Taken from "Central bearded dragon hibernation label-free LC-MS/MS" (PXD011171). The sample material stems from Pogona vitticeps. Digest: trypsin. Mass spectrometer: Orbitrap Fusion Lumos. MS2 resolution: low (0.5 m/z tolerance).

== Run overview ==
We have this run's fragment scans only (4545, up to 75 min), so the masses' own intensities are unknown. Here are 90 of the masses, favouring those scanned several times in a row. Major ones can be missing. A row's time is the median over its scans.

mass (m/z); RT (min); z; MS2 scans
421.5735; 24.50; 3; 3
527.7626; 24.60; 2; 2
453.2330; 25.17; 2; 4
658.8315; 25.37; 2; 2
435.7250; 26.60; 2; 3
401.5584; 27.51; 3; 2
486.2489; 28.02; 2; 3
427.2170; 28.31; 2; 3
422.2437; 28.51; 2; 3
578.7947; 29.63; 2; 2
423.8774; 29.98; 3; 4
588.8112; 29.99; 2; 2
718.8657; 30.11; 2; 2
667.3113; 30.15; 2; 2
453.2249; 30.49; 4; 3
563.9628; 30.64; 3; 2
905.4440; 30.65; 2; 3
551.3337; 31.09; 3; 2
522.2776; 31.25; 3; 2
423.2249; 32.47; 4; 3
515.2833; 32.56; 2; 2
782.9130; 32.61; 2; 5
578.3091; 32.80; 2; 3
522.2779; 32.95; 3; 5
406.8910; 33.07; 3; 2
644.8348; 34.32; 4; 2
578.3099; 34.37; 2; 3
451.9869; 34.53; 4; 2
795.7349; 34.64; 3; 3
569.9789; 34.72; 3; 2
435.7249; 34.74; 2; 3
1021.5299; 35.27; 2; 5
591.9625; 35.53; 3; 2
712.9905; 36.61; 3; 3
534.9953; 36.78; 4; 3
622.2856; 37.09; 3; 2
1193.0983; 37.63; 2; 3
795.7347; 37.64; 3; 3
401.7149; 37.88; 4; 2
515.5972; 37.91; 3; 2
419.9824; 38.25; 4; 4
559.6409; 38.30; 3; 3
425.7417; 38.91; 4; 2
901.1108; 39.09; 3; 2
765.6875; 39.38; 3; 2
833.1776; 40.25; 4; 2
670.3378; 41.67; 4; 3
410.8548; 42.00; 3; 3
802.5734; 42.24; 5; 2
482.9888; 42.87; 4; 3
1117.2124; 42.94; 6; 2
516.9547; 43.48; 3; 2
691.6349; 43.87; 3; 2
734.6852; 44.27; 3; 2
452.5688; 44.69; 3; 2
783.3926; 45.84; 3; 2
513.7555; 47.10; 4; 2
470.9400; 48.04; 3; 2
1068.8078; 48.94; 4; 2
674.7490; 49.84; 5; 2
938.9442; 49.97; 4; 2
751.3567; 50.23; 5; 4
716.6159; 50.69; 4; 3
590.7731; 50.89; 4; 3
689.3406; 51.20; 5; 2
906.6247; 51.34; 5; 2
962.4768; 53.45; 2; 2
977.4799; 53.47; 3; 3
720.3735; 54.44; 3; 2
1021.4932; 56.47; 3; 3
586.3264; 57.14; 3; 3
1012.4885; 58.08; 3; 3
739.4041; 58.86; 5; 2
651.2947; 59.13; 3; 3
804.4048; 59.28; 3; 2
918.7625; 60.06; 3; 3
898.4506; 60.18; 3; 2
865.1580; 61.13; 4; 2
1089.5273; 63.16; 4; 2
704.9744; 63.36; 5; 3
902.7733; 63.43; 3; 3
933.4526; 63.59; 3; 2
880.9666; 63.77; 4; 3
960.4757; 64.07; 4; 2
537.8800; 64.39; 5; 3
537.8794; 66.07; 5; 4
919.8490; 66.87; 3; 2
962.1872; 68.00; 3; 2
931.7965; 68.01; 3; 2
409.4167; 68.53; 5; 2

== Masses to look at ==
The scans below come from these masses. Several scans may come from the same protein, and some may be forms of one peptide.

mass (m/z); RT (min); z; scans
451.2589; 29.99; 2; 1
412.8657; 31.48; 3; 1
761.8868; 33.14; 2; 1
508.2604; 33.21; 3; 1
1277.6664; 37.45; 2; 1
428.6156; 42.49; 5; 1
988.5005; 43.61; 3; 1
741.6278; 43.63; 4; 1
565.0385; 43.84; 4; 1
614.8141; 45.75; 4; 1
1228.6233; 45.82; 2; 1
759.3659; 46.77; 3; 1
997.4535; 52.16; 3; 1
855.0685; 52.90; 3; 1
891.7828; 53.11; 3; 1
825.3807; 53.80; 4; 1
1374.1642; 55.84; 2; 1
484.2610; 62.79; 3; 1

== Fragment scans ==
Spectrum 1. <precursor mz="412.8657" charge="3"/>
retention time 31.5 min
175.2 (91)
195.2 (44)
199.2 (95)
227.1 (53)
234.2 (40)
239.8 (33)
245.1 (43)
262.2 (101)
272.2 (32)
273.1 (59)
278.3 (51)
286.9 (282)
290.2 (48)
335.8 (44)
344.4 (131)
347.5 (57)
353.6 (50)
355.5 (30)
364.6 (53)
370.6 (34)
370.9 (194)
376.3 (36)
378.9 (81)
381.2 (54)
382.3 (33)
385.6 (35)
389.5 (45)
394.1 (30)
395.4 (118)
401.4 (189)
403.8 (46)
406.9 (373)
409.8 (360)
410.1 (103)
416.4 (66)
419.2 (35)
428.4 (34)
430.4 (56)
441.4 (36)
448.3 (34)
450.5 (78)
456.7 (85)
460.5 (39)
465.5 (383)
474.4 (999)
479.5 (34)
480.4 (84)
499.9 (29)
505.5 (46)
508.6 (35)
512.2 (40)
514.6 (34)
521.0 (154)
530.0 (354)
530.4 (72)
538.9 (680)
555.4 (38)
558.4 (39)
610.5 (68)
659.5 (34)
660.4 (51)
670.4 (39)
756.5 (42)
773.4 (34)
Leading candidate: C[+57.0215]EEMDRKLR (near certain)
Protein: V-type proton ATPase subunit a (ATP6V0A1, A0A6J0SXZ6)
Peak labels: 175.2 y1, 416.4 y3, 286.9 y4++, 344.4 y5++, 409.8 y6++, 474.4 y7++, 538.9 y8++, 290.2 b2, 419.2 b3, 530.0 y8-H2O++, 262.2 a2, 406.9 prec-H2O+++

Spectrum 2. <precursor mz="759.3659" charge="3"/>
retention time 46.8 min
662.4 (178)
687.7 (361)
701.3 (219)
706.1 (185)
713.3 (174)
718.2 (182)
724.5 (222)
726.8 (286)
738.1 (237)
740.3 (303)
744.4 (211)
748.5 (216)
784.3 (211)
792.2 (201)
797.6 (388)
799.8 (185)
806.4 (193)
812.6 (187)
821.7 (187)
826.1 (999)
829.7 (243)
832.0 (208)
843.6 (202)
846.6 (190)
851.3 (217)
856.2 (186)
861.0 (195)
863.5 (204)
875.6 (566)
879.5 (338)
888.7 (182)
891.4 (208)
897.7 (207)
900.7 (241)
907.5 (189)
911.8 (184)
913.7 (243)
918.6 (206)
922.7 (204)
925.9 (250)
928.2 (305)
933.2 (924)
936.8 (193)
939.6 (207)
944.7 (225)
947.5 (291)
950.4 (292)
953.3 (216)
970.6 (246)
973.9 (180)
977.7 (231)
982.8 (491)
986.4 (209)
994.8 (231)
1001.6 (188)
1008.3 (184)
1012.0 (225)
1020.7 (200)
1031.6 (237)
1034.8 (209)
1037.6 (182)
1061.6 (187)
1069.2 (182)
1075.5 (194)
Leading candidate: TGGPVDVGPEYEKNMNEQIAK (very likely)
Protein: ATP synthase-coupling factor 6, mitochondrial (ATP5PF, A0A6J0T9P9)
Peak labels: 947.5 y8, 1075.5 y9, 797.6 y13++, 826.1 y14++, 875.6 y15++, 933.2 y16++, 982.8 y17++, 687.7 y18+++

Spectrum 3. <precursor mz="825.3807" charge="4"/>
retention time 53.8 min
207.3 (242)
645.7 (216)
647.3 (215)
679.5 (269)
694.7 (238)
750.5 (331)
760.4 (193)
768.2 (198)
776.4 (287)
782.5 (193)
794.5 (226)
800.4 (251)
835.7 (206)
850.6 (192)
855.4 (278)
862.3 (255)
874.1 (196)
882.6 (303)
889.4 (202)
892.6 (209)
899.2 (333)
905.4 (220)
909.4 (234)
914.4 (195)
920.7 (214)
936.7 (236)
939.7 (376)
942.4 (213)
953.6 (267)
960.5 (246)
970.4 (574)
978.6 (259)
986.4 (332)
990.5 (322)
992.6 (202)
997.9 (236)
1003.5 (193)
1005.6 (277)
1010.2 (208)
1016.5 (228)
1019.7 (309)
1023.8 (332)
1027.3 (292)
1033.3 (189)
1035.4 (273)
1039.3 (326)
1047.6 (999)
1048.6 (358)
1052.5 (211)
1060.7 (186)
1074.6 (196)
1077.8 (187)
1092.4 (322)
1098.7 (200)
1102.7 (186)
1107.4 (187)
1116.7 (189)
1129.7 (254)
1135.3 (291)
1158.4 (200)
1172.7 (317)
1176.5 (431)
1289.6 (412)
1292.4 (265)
Leading candidate: SFIYKDTVSYGC[+57.0215]NDPYVLEGPVDSRC[+57.0215]EK (near certain)
Protein: Beta-2-glycoprotein 1 (APOH, A0A6J0US67)
Peak labels: 679.5 y5, 794.5 y6, 990.5 y8, 1047.6 y9, 1176.5 y10, 1289.6 y11, 882.6 y15++, 939.7 y16++, 1019.7 y17++, 1129.7 y19++, 782.5 y20+++, 855.4 b7, 1005.6 b17++, 1048.6 y9 13C

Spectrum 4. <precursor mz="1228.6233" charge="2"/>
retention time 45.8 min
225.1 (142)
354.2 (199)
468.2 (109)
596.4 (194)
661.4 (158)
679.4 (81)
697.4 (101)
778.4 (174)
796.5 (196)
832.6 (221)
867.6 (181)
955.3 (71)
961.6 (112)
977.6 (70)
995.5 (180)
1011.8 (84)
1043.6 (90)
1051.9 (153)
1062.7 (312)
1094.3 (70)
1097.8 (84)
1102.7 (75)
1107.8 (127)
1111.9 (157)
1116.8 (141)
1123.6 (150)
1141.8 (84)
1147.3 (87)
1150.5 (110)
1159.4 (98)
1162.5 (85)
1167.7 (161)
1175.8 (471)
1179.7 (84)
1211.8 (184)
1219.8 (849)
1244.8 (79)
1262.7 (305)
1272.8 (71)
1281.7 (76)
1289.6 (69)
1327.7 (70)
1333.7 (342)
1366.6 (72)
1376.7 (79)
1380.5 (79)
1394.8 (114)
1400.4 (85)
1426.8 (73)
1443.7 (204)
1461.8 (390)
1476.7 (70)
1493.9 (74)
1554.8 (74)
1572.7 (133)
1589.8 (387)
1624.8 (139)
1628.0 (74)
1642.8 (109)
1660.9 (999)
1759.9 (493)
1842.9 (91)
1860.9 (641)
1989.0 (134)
Leading candidate: SHENKTVAQQASLTEQRLTVES (near certain)
Protein: Rap1 GTPase-GDP dissociation stimulator 1 isoform X6 (RAP1GDS1, A0A6J0UKD5)
Peak labels: 832.6 y7, 961.6 y8, 1062.7 y9, 1175.8 y10, 1262.7 y11, 1333.7 y12, 1461.8 y13, 1589.8 y14, 1660.9 y15, 1759.9 y16, 1860.9 y17, 1989.0 y18, 1116.8 y20++, 225.1 b2, 354.2 b3, 468.2 b4, 596.4 b5, 697.4 b6, 796.5 b7, 867.6 b8, 995.5 b9, 1123.6 b10, 1281.7 b12, 1394.8 b13, 1624.8 b15, 955.3 b17++, 1011.8 b18++, 1111.9 b20++, 1244.8 y11-H2O, 1443.7 y13-H2O, 1642.8 y15-H2O, 1107.8 y20-H2O++, 679.4 b6-H2O, 778.4 b7-H2O, 977.6 b9-H2O, 1376.7 b13-H2O, 1102.7 b20-H2O++, 1219.8 prec-H2O++

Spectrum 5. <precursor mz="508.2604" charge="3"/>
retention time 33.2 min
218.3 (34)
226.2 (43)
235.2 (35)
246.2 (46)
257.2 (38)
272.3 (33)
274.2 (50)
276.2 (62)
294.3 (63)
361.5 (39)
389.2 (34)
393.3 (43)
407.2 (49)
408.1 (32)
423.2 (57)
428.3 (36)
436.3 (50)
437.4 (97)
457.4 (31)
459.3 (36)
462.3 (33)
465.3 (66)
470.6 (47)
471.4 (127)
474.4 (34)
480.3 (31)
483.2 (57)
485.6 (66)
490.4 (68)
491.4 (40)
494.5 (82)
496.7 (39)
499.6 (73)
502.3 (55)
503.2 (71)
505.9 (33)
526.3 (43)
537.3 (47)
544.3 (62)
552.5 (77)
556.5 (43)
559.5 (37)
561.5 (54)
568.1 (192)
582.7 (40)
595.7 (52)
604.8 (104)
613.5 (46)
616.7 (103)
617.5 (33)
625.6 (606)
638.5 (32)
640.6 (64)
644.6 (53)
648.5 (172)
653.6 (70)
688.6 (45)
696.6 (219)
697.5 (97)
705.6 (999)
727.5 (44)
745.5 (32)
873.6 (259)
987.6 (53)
Leading candidate: LC[+57.0215]DFNPKSSKQAK (near certain)
Protein: Clathrin light chain (CLTA, A0A6J0TEV2)
Peak labels: 474.4 y4, 648.5 y6, 873.6 y8, 437.4 y8++, 987.6 y9, 494.5 y9++, 568.1 y10++, 625.6 y11++, 705.6 y12++, 274.2 b2, 389.2 b3, 616.7 y11-H2O++ or y11-NH3++, 696.6 y12-H2O++ or y12-NH3++

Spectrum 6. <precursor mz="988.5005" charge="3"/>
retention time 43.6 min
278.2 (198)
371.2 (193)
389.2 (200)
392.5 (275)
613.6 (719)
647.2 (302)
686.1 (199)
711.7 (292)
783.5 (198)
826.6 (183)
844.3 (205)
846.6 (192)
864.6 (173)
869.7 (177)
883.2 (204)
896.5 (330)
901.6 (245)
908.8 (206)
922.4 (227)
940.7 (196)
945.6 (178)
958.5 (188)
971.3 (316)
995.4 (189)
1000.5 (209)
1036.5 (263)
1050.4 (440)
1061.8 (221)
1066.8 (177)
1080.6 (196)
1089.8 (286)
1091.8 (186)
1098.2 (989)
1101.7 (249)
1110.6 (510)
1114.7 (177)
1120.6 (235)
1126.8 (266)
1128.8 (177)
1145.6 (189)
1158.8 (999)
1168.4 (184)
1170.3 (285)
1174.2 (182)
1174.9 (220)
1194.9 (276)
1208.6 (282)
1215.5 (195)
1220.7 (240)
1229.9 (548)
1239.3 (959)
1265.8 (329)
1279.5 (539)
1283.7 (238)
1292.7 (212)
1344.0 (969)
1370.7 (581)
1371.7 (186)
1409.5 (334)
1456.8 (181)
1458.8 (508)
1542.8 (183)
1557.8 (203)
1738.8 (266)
Leading candidate: LSGHGGDPGQAGGEALVSPDGTVTEAPRTVK picked at isotope +3 (very likely)
Protein: Adenosylhomocysteinase (AHCYL2, A0ABM5GLK1)
Peak labels: 901.6 y8, 1000.5 y9, 1101.7 y10, 1158.8 y11, 1370.7 y13, 1120.6 y23++, 1283.7 y27++, 844.3 b19++, 1145.6 b25++, 1229.9 b27++, 783.5 y7-NH3, 826.6 y16-H2O++, 686.1 y13++ or y21+++, 1220.7 b14 or b27-H2O++, 1371.7 y13 13C

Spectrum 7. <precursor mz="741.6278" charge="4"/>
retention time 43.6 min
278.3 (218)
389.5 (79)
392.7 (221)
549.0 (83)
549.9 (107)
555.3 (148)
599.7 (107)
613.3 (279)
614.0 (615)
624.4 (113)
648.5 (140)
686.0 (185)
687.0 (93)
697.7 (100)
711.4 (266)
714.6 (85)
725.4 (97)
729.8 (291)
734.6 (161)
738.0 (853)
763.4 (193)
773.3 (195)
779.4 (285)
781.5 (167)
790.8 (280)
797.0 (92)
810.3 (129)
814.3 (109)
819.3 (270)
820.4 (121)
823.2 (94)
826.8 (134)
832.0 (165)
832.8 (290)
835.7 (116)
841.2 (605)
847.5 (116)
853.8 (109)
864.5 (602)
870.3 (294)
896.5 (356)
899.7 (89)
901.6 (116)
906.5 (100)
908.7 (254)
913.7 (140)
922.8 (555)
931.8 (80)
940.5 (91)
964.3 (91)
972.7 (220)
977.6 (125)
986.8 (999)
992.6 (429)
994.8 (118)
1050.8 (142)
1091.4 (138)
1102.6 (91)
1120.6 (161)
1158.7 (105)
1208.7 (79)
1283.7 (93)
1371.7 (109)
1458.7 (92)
Leading candidate: LSGHGGDPGQAGGEALVSPDGTVTEAPRTVK picked at isotope +3 (very likely)
Protein: Adenosylhomocysteinase (AHCYL2, A0ABM5GLK1)
Peak labels: 901.6 y8, 1158.7 y11, 779.4 y15++, 964.3 y19++, 992.6 y20++, 1120.6 y23++, 1283.7 y27++, 389.5 b9++, 906.5 b10, 977.6 b11, 1091.4 b13, 624.4 b7 or y18+++, 686.0 y13++ or y21+++, 835.7 y16++ or b19-H2O++

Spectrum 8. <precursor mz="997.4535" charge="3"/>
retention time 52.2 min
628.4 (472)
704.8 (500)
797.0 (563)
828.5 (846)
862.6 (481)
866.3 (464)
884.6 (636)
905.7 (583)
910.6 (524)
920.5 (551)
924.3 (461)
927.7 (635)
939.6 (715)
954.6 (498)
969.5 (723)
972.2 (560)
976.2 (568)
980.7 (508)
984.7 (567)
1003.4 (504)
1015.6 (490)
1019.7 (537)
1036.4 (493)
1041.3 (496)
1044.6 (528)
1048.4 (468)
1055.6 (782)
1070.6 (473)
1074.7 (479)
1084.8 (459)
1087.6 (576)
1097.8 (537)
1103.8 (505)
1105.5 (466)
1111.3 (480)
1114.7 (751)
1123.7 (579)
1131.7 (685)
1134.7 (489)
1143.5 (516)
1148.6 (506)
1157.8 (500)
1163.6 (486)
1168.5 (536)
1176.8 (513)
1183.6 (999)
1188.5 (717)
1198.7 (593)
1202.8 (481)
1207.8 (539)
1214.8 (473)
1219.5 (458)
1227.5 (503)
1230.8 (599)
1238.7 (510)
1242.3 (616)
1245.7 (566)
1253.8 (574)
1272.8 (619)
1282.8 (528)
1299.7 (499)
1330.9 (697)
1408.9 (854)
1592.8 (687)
Leading candidate: SGSTGPEM[+15.9949]FNVGSMPSPQQQVTVGQMHR (very likely)
Protein: Talin-2 (TLN2, A0ABM5EYZ9)
Peak labels: 628.4 y5, 828.5 y7, 1055.6 y9, 1183.6 y10, 1592.8 y14, 797.0 y14++, 862.6 y15++, 1041.3 y19++, 1114.7 y20++, 1408.9 b27++ or y12

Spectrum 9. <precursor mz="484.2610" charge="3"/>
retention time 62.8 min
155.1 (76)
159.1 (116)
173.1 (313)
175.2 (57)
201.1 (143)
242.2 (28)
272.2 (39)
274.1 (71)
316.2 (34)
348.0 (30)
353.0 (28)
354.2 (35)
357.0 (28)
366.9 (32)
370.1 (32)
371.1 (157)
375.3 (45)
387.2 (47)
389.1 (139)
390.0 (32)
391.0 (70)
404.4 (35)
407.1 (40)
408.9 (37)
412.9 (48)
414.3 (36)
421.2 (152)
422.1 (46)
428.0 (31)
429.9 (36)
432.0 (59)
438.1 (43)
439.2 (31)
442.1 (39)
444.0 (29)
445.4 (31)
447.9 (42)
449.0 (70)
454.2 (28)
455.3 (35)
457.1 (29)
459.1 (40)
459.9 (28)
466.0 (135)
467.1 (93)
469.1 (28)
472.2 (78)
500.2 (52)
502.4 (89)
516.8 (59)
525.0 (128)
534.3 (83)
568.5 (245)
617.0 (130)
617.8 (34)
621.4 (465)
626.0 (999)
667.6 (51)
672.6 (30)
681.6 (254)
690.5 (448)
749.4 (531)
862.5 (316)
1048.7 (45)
Leading candidate: AEDSWLKSLFVR (near certain)
Protein: Protein NipSnap homolog 2 isoform X1 (NIPSNAP2, A0A6J0UN77)
Peak labels: 175.2 y1, 274.1 y2, 421.2 y3, 534.3 y4, 621.4 y5, 749.4 y6, 375.3 y6++, 862.5 y7, 432.0 y7++, 1048.7 y8, 525.0 y8++, 568.5 y9++, 626.0 y10++, 690.5 y11++, 201.1 b2, 316.2 b3, 617.0 y10-H2O++, 681.6 y11-H2O++, 173.1 a2, 159.1 imm W, 422.1 y3 13C

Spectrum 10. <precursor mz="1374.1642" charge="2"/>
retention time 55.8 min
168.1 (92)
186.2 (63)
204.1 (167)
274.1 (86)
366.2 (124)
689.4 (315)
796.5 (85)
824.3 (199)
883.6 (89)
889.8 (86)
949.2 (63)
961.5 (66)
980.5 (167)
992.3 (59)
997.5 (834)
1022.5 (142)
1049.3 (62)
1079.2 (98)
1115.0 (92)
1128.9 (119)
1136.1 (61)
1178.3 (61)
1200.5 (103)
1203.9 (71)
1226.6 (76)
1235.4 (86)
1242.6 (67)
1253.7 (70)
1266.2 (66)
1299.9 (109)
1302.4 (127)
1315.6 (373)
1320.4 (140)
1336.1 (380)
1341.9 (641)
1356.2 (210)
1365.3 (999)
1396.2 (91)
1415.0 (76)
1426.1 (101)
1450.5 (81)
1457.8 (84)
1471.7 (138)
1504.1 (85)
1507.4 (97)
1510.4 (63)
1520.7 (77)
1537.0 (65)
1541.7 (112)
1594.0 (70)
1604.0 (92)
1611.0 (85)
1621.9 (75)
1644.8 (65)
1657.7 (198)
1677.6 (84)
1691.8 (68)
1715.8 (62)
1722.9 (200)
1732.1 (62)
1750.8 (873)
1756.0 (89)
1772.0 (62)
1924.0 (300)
Leading candidate: SGRFSC[+57.0215]EPAGGLTSLTEPPNGPGFGVR (very likely)
Protein: NADH dehydrogenase [ubiquinone] flavoprotein 2, mitochondrial (NDUFV2, A0A6J0TPX2)
Peak labels: 274.1 y2, 689.4 y7, 997.5 y10, 1756.0 y18, 1924.0 y20, 1302.4 y25++, 824.3 b7, 992.3 b9, 1049.3 b10, 1520.7 b15, 1621.9 b16, 1750.8 b17, 980.5 y10-NH3, 1365.3 prec-H2O++

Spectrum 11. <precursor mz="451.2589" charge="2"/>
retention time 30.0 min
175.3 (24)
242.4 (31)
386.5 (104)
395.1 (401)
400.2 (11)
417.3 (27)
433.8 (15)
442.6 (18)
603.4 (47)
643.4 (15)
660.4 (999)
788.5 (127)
Leading candidate: IKGGEIER (near certain)
Protein: Neurogranin (NRGN, A0A6J0V4Q9)
Peak labels: 175.3 y1, 417.3 y3, 603.4 y5, 660.4 y6, 788.5 y7, 395.1 y7++, 242.4 b2, 643.4 y6-NH3

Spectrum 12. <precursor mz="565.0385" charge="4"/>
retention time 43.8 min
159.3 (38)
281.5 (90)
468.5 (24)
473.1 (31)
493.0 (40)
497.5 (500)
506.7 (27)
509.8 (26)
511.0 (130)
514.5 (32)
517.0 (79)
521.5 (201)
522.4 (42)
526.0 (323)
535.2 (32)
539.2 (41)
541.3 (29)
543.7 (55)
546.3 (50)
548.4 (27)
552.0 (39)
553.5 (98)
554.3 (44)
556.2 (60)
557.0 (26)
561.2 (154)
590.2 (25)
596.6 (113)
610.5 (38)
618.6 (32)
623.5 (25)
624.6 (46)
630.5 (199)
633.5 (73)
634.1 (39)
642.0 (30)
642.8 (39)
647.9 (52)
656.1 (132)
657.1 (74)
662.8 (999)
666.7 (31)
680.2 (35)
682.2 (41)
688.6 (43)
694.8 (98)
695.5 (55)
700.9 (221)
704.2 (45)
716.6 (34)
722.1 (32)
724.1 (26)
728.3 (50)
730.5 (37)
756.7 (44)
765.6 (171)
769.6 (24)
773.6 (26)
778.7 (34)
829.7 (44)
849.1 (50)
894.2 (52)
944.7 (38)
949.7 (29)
Leading candidate: SANPTEKPTWAREVEERTR (near certain)
Protein: non-specific serine/threonine protein kinase (MINK1, A0ABM5EJS6)
Peak labels: 561.2 y4, 281.5 y4++, 765.6 y12++, 511.0 y12+++, 553.5 y13+++, 894.2 y14++, 596.6 y14+++, 944.7 y15++, 630.5 y15+++, 662.8 y16+++, 728.3 b7, 849.1 b15++

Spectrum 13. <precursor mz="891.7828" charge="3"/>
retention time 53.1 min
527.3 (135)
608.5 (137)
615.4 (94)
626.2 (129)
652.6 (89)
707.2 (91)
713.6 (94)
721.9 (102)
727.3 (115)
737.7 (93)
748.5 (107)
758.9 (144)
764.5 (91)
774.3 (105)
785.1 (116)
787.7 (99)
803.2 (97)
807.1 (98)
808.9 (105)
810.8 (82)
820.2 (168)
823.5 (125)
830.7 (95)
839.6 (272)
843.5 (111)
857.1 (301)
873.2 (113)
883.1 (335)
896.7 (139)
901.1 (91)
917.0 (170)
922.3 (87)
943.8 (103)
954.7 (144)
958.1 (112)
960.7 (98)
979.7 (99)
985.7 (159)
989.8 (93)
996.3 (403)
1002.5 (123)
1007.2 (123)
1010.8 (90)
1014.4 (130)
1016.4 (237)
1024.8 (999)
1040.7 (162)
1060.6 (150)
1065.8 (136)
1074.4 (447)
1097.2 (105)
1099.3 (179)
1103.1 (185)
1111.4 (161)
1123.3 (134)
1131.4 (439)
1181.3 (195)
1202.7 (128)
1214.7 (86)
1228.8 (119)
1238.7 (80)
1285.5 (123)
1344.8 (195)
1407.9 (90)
Against scan 2, the neutral mass is about 397.25 Da heavier. Moved by the same mass, divided by the ion's charge: scan 2's y8 to 1344.8 (y11 here), y13++ to 996.3 (y16++ here), y14++ to 1024.8 (y17++ here), y15++ to 1074.4 (y18++ here), y16++ to 1131.4 (y19++ here).
Leading candidate: TGGPVDVGPEYEKNMNEQIAKLQR (near certain)
Protein: ATP synthase-coupling factor 6, mitochondrial (ATP5PF, A0A6J0T9P9)
Peak labels: 615.4 y5, 985.7 y8, 1344.8 y11, 883.1 y14++, 996.3 y16++, 1024.8 y17++, 1074.4 y18++, 1131.4 y19++, 1181.3 y20++, 527.3 b6

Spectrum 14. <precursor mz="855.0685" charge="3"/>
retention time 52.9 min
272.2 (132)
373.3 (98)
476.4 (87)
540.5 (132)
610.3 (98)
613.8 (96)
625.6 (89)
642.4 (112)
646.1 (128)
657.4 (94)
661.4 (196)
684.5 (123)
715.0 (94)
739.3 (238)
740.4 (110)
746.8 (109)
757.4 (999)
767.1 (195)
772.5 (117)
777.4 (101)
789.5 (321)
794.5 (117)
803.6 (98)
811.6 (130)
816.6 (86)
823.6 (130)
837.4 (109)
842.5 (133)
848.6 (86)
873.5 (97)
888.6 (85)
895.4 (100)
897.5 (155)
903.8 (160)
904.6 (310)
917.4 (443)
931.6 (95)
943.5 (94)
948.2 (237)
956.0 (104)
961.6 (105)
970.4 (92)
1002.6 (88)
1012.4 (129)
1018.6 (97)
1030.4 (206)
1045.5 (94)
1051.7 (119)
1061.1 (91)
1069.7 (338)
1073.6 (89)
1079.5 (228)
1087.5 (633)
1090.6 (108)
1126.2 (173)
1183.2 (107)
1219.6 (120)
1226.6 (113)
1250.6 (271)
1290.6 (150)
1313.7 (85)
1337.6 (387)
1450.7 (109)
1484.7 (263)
Leading candidate: QRGWNDPPQFSYGLQQC[+57.0215]QTPR (near certain)
Protein: Steroid receptor RNA activator 1 (SRA1, A0A6J0U348)
Peak labels: 272.2 y2, 373.3 y3, 661.4 y5, 789.5 y6, 917.4 y7, 1087.5 y9, 1250.6 y10, 1337.6 y11, 1484.7 y12, 903.8 y15++, 961.6 y16++, 1018.6 y17++, 642.4 b5, 757.4 b6, 476.4 b8++, 1079.5 b9, 540.5 b9++, 1226.6 b10, 613.8 b10++, 1313.7 b11, 657.4 b11++, 739.3 b6-H2O or b12++

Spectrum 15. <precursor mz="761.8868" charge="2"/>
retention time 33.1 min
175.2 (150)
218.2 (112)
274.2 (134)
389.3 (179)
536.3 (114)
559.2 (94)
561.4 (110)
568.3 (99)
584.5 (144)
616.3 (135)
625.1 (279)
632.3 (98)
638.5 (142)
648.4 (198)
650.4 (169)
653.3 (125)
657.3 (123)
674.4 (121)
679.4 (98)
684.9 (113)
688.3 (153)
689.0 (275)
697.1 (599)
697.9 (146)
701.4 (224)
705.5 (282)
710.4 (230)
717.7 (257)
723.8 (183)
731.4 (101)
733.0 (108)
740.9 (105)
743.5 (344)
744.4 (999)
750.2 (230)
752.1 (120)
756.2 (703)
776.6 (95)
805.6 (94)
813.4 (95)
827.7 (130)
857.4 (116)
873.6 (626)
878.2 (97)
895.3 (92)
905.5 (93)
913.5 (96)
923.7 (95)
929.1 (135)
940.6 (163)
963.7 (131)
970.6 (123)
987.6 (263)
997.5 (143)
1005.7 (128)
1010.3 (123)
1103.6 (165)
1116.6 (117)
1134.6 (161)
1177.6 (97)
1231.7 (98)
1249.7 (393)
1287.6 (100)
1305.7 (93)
Same neutral mass as scan 5, in a different charge state and at about the same time. Recurring here: that scan's b2, b3, y6, y8, y9 and y12++.
Leading candidate: LC[+57.0215]DFNPKSSKQAK (near certain)
Protein: Clathrin light chain (CLTA, A0A6J0TEV2)
Peak labels: 218.2 y2, 561.4 y5, 648.4 y6, 776.6 y7, 873.6 y8, 987.6 y9, 1134.6 y10, 1249.7 y11, 705.5 y12++, 274.2 b2, 389.3 b3, 536.3 b4, 650.4 b5, 1177.6 b10, 1305.7 b11, 970.6 y9-NH3, 1231.7 y11-H2O, 632.3 b5-H2O, 857.4 b7-H2O, 1287.6 b11-H2O

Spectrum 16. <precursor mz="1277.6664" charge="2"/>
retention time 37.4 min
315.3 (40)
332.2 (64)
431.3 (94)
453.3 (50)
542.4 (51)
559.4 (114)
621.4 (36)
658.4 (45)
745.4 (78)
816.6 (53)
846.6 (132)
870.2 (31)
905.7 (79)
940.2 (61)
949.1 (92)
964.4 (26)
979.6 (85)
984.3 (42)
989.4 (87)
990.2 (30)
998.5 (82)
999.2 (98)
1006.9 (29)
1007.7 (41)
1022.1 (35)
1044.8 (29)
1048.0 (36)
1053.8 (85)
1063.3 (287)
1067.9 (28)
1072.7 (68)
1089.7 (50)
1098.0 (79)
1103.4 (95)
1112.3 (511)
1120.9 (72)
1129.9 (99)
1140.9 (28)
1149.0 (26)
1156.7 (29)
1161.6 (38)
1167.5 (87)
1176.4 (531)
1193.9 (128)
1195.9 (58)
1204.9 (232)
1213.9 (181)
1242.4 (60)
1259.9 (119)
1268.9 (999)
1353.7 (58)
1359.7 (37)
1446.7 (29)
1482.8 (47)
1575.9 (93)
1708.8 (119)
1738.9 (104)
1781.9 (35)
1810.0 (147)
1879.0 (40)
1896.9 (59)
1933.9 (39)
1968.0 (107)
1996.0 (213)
Leading candidate: APKRPAPKPEEASSEYASVQVQGK (near certain)
Protein: Tyrosine-protein phosphatase non-receptor type substrate 1-like (LOC110086039, A0ABM5G532)
Peak labels: 332.2 y3, 431.3 y4, 559.4 y5, 658.4 y6, 745.4 y7, 816.6 y8, 979.6 y9, 1353.7 y13, 1482.8 y14, 1708.8 y16, 1933.9 y18, 1129.9 y21++, 1193.9 y22++, 1242.4 y23++, 453.3 b4, 621.4 b6, 846.6 b8, 1072.7 b10, 1359.7 b13, 1446.7 b14, 1575.9 b15, 1738.9 b16, 1810.0 b17, 1896.9 b18, 949.1 b18++, 1996.0 b19, 998.5 b19++, 1112.3 b21++, 1176.4 b22++, 1204.9 b23++, 315.3 y3-NH3, 542.4 y5-NH3, 1879.0 b18-H2O, 1053.8 b20-H2O++, 1044.8 a10, 1781.9 a17, 1968.0 a19, 1268.9 prec-H2O++

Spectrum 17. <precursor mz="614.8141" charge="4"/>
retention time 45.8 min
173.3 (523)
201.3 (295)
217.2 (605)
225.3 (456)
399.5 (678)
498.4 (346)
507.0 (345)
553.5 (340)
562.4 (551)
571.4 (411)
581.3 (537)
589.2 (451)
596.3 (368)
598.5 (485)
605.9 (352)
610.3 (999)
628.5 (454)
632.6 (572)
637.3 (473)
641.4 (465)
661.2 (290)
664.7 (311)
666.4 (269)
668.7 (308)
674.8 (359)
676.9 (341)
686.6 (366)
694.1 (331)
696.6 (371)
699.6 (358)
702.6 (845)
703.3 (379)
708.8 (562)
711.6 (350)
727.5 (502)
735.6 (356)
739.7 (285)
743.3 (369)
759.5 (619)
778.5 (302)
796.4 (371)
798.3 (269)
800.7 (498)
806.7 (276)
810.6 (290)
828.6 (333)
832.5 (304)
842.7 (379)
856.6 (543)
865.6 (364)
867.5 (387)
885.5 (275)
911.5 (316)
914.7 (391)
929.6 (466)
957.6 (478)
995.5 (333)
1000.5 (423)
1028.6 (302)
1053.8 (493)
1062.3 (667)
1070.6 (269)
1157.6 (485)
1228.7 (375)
The same neutral mass as scan 4, in a different charge state and at about the same time. The peaks in common include that scan's b2, b5, b7, b8 and y7.
Leading candidate: SHENKTVAQQASLTEQRLTVES (near certain)
Protein: Rap1 GTPase-GDP dissociation stimulator 1 isoform X6 (RAP1GDS1, A0A6J0UKD5)
Peak labels: 832.5 y7, 225.3 b2, 596.3 b5, 796.4 b7, 867.5 b8, 498.4 b9++, 562.4 b10++, 641.4 b12++, 1062.3 b19++ or y9, 610.3 prec-H2O++++

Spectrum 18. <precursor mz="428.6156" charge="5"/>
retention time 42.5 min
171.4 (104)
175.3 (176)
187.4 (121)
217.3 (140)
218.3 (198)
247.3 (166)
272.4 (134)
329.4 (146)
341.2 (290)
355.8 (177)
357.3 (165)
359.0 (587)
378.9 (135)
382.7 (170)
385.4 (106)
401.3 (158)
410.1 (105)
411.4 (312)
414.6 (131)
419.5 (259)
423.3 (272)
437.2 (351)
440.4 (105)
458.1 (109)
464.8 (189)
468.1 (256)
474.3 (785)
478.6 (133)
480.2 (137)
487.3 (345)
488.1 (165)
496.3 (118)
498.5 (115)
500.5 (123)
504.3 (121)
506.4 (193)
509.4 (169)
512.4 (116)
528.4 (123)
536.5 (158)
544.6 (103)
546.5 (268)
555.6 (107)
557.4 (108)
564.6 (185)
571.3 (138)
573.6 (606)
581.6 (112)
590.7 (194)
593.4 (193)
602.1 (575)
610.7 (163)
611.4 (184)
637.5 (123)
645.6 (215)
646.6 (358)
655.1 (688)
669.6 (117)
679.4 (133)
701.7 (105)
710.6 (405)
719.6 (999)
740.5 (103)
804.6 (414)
Leading candidate: not identified

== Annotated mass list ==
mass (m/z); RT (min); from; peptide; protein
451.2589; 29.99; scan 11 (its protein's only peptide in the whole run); IKGGEIER; NRGN (rests on one peptide)
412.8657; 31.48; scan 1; C[+57.0215]EEMDRKLR; ATP6V0A1
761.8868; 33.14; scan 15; LC[+57.0215]DFNPKSSKQAK; CLTA
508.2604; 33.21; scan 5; LC[+57.0215]DFNPKSSKQAK; CLTA
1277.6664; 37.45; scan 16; APKRPAPKPEEASSEYASVQVQGK; Tyrosine-protein phosphatase non-receptor type substrate 1-like (A0ABM5G532)
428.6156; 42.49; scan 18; not assigned; -
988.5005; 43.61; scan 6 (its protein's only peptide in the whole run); LSGHGGDPGQAGGEALVSPDGTVTEAPRTVK picked at isotope +3; AHCYL2 (rests on one peptide)
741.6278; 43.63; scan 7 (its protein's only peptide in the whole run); LSGHGGDPGQAGGEALVSPDGTVTEAPRTVK picked at isotope +3; AHCYL2 (rests on one peptide)
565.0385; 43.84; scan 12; SANPTEKPTWAREVEERTR; MINK1
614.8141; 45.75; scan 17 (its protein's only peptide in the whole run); SHENKTVAQQASLTEQRLTVES; RAP1GDS1 (rests on one peptide)
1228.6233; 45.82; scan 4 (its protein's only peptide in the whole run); SHENKTVAQQASLTEQRLTVES; RAP1GDS1 (rests on one peptide)
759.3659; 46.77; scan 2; TGGPVDVGPEYEKNMNEQIAK; ATP5PF
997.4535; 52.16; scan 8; SGSTGPEM[+15.9949]FNVGSMPSPQQQVTVGQMHR; TLN2
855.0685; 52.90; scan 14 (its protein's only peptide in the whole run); QRGWNDPPQFSYGLQQC[+57.0215]QTPR; SRA1 (rests on one peptide)
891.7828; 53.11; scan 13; TGGPVDVGPEYEKNMNEQIAKLQR; ATP5PF
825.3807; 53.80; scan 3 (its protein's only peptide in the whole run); SFIYKDTVSYGC[+57.0215]NDPYVLEGPVDSRC[+57.0215]EK; APOH (rests on one peptide)
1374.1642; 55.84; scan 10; SGRFSC[+57.0215]EPAGGLTSLTEPPNGPGFGVR; NDUFV2
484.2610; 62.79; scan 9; AEDSWLKSLFVR; NIPSNAP2

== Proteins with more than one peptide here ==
- Scans 2 and 13: 2 peptides of ATP synthase-coupling factor 6, mitochondrial (ATP5PF, A0A6J0T9P9). These scans cover residues 59-82 of its 107 residues.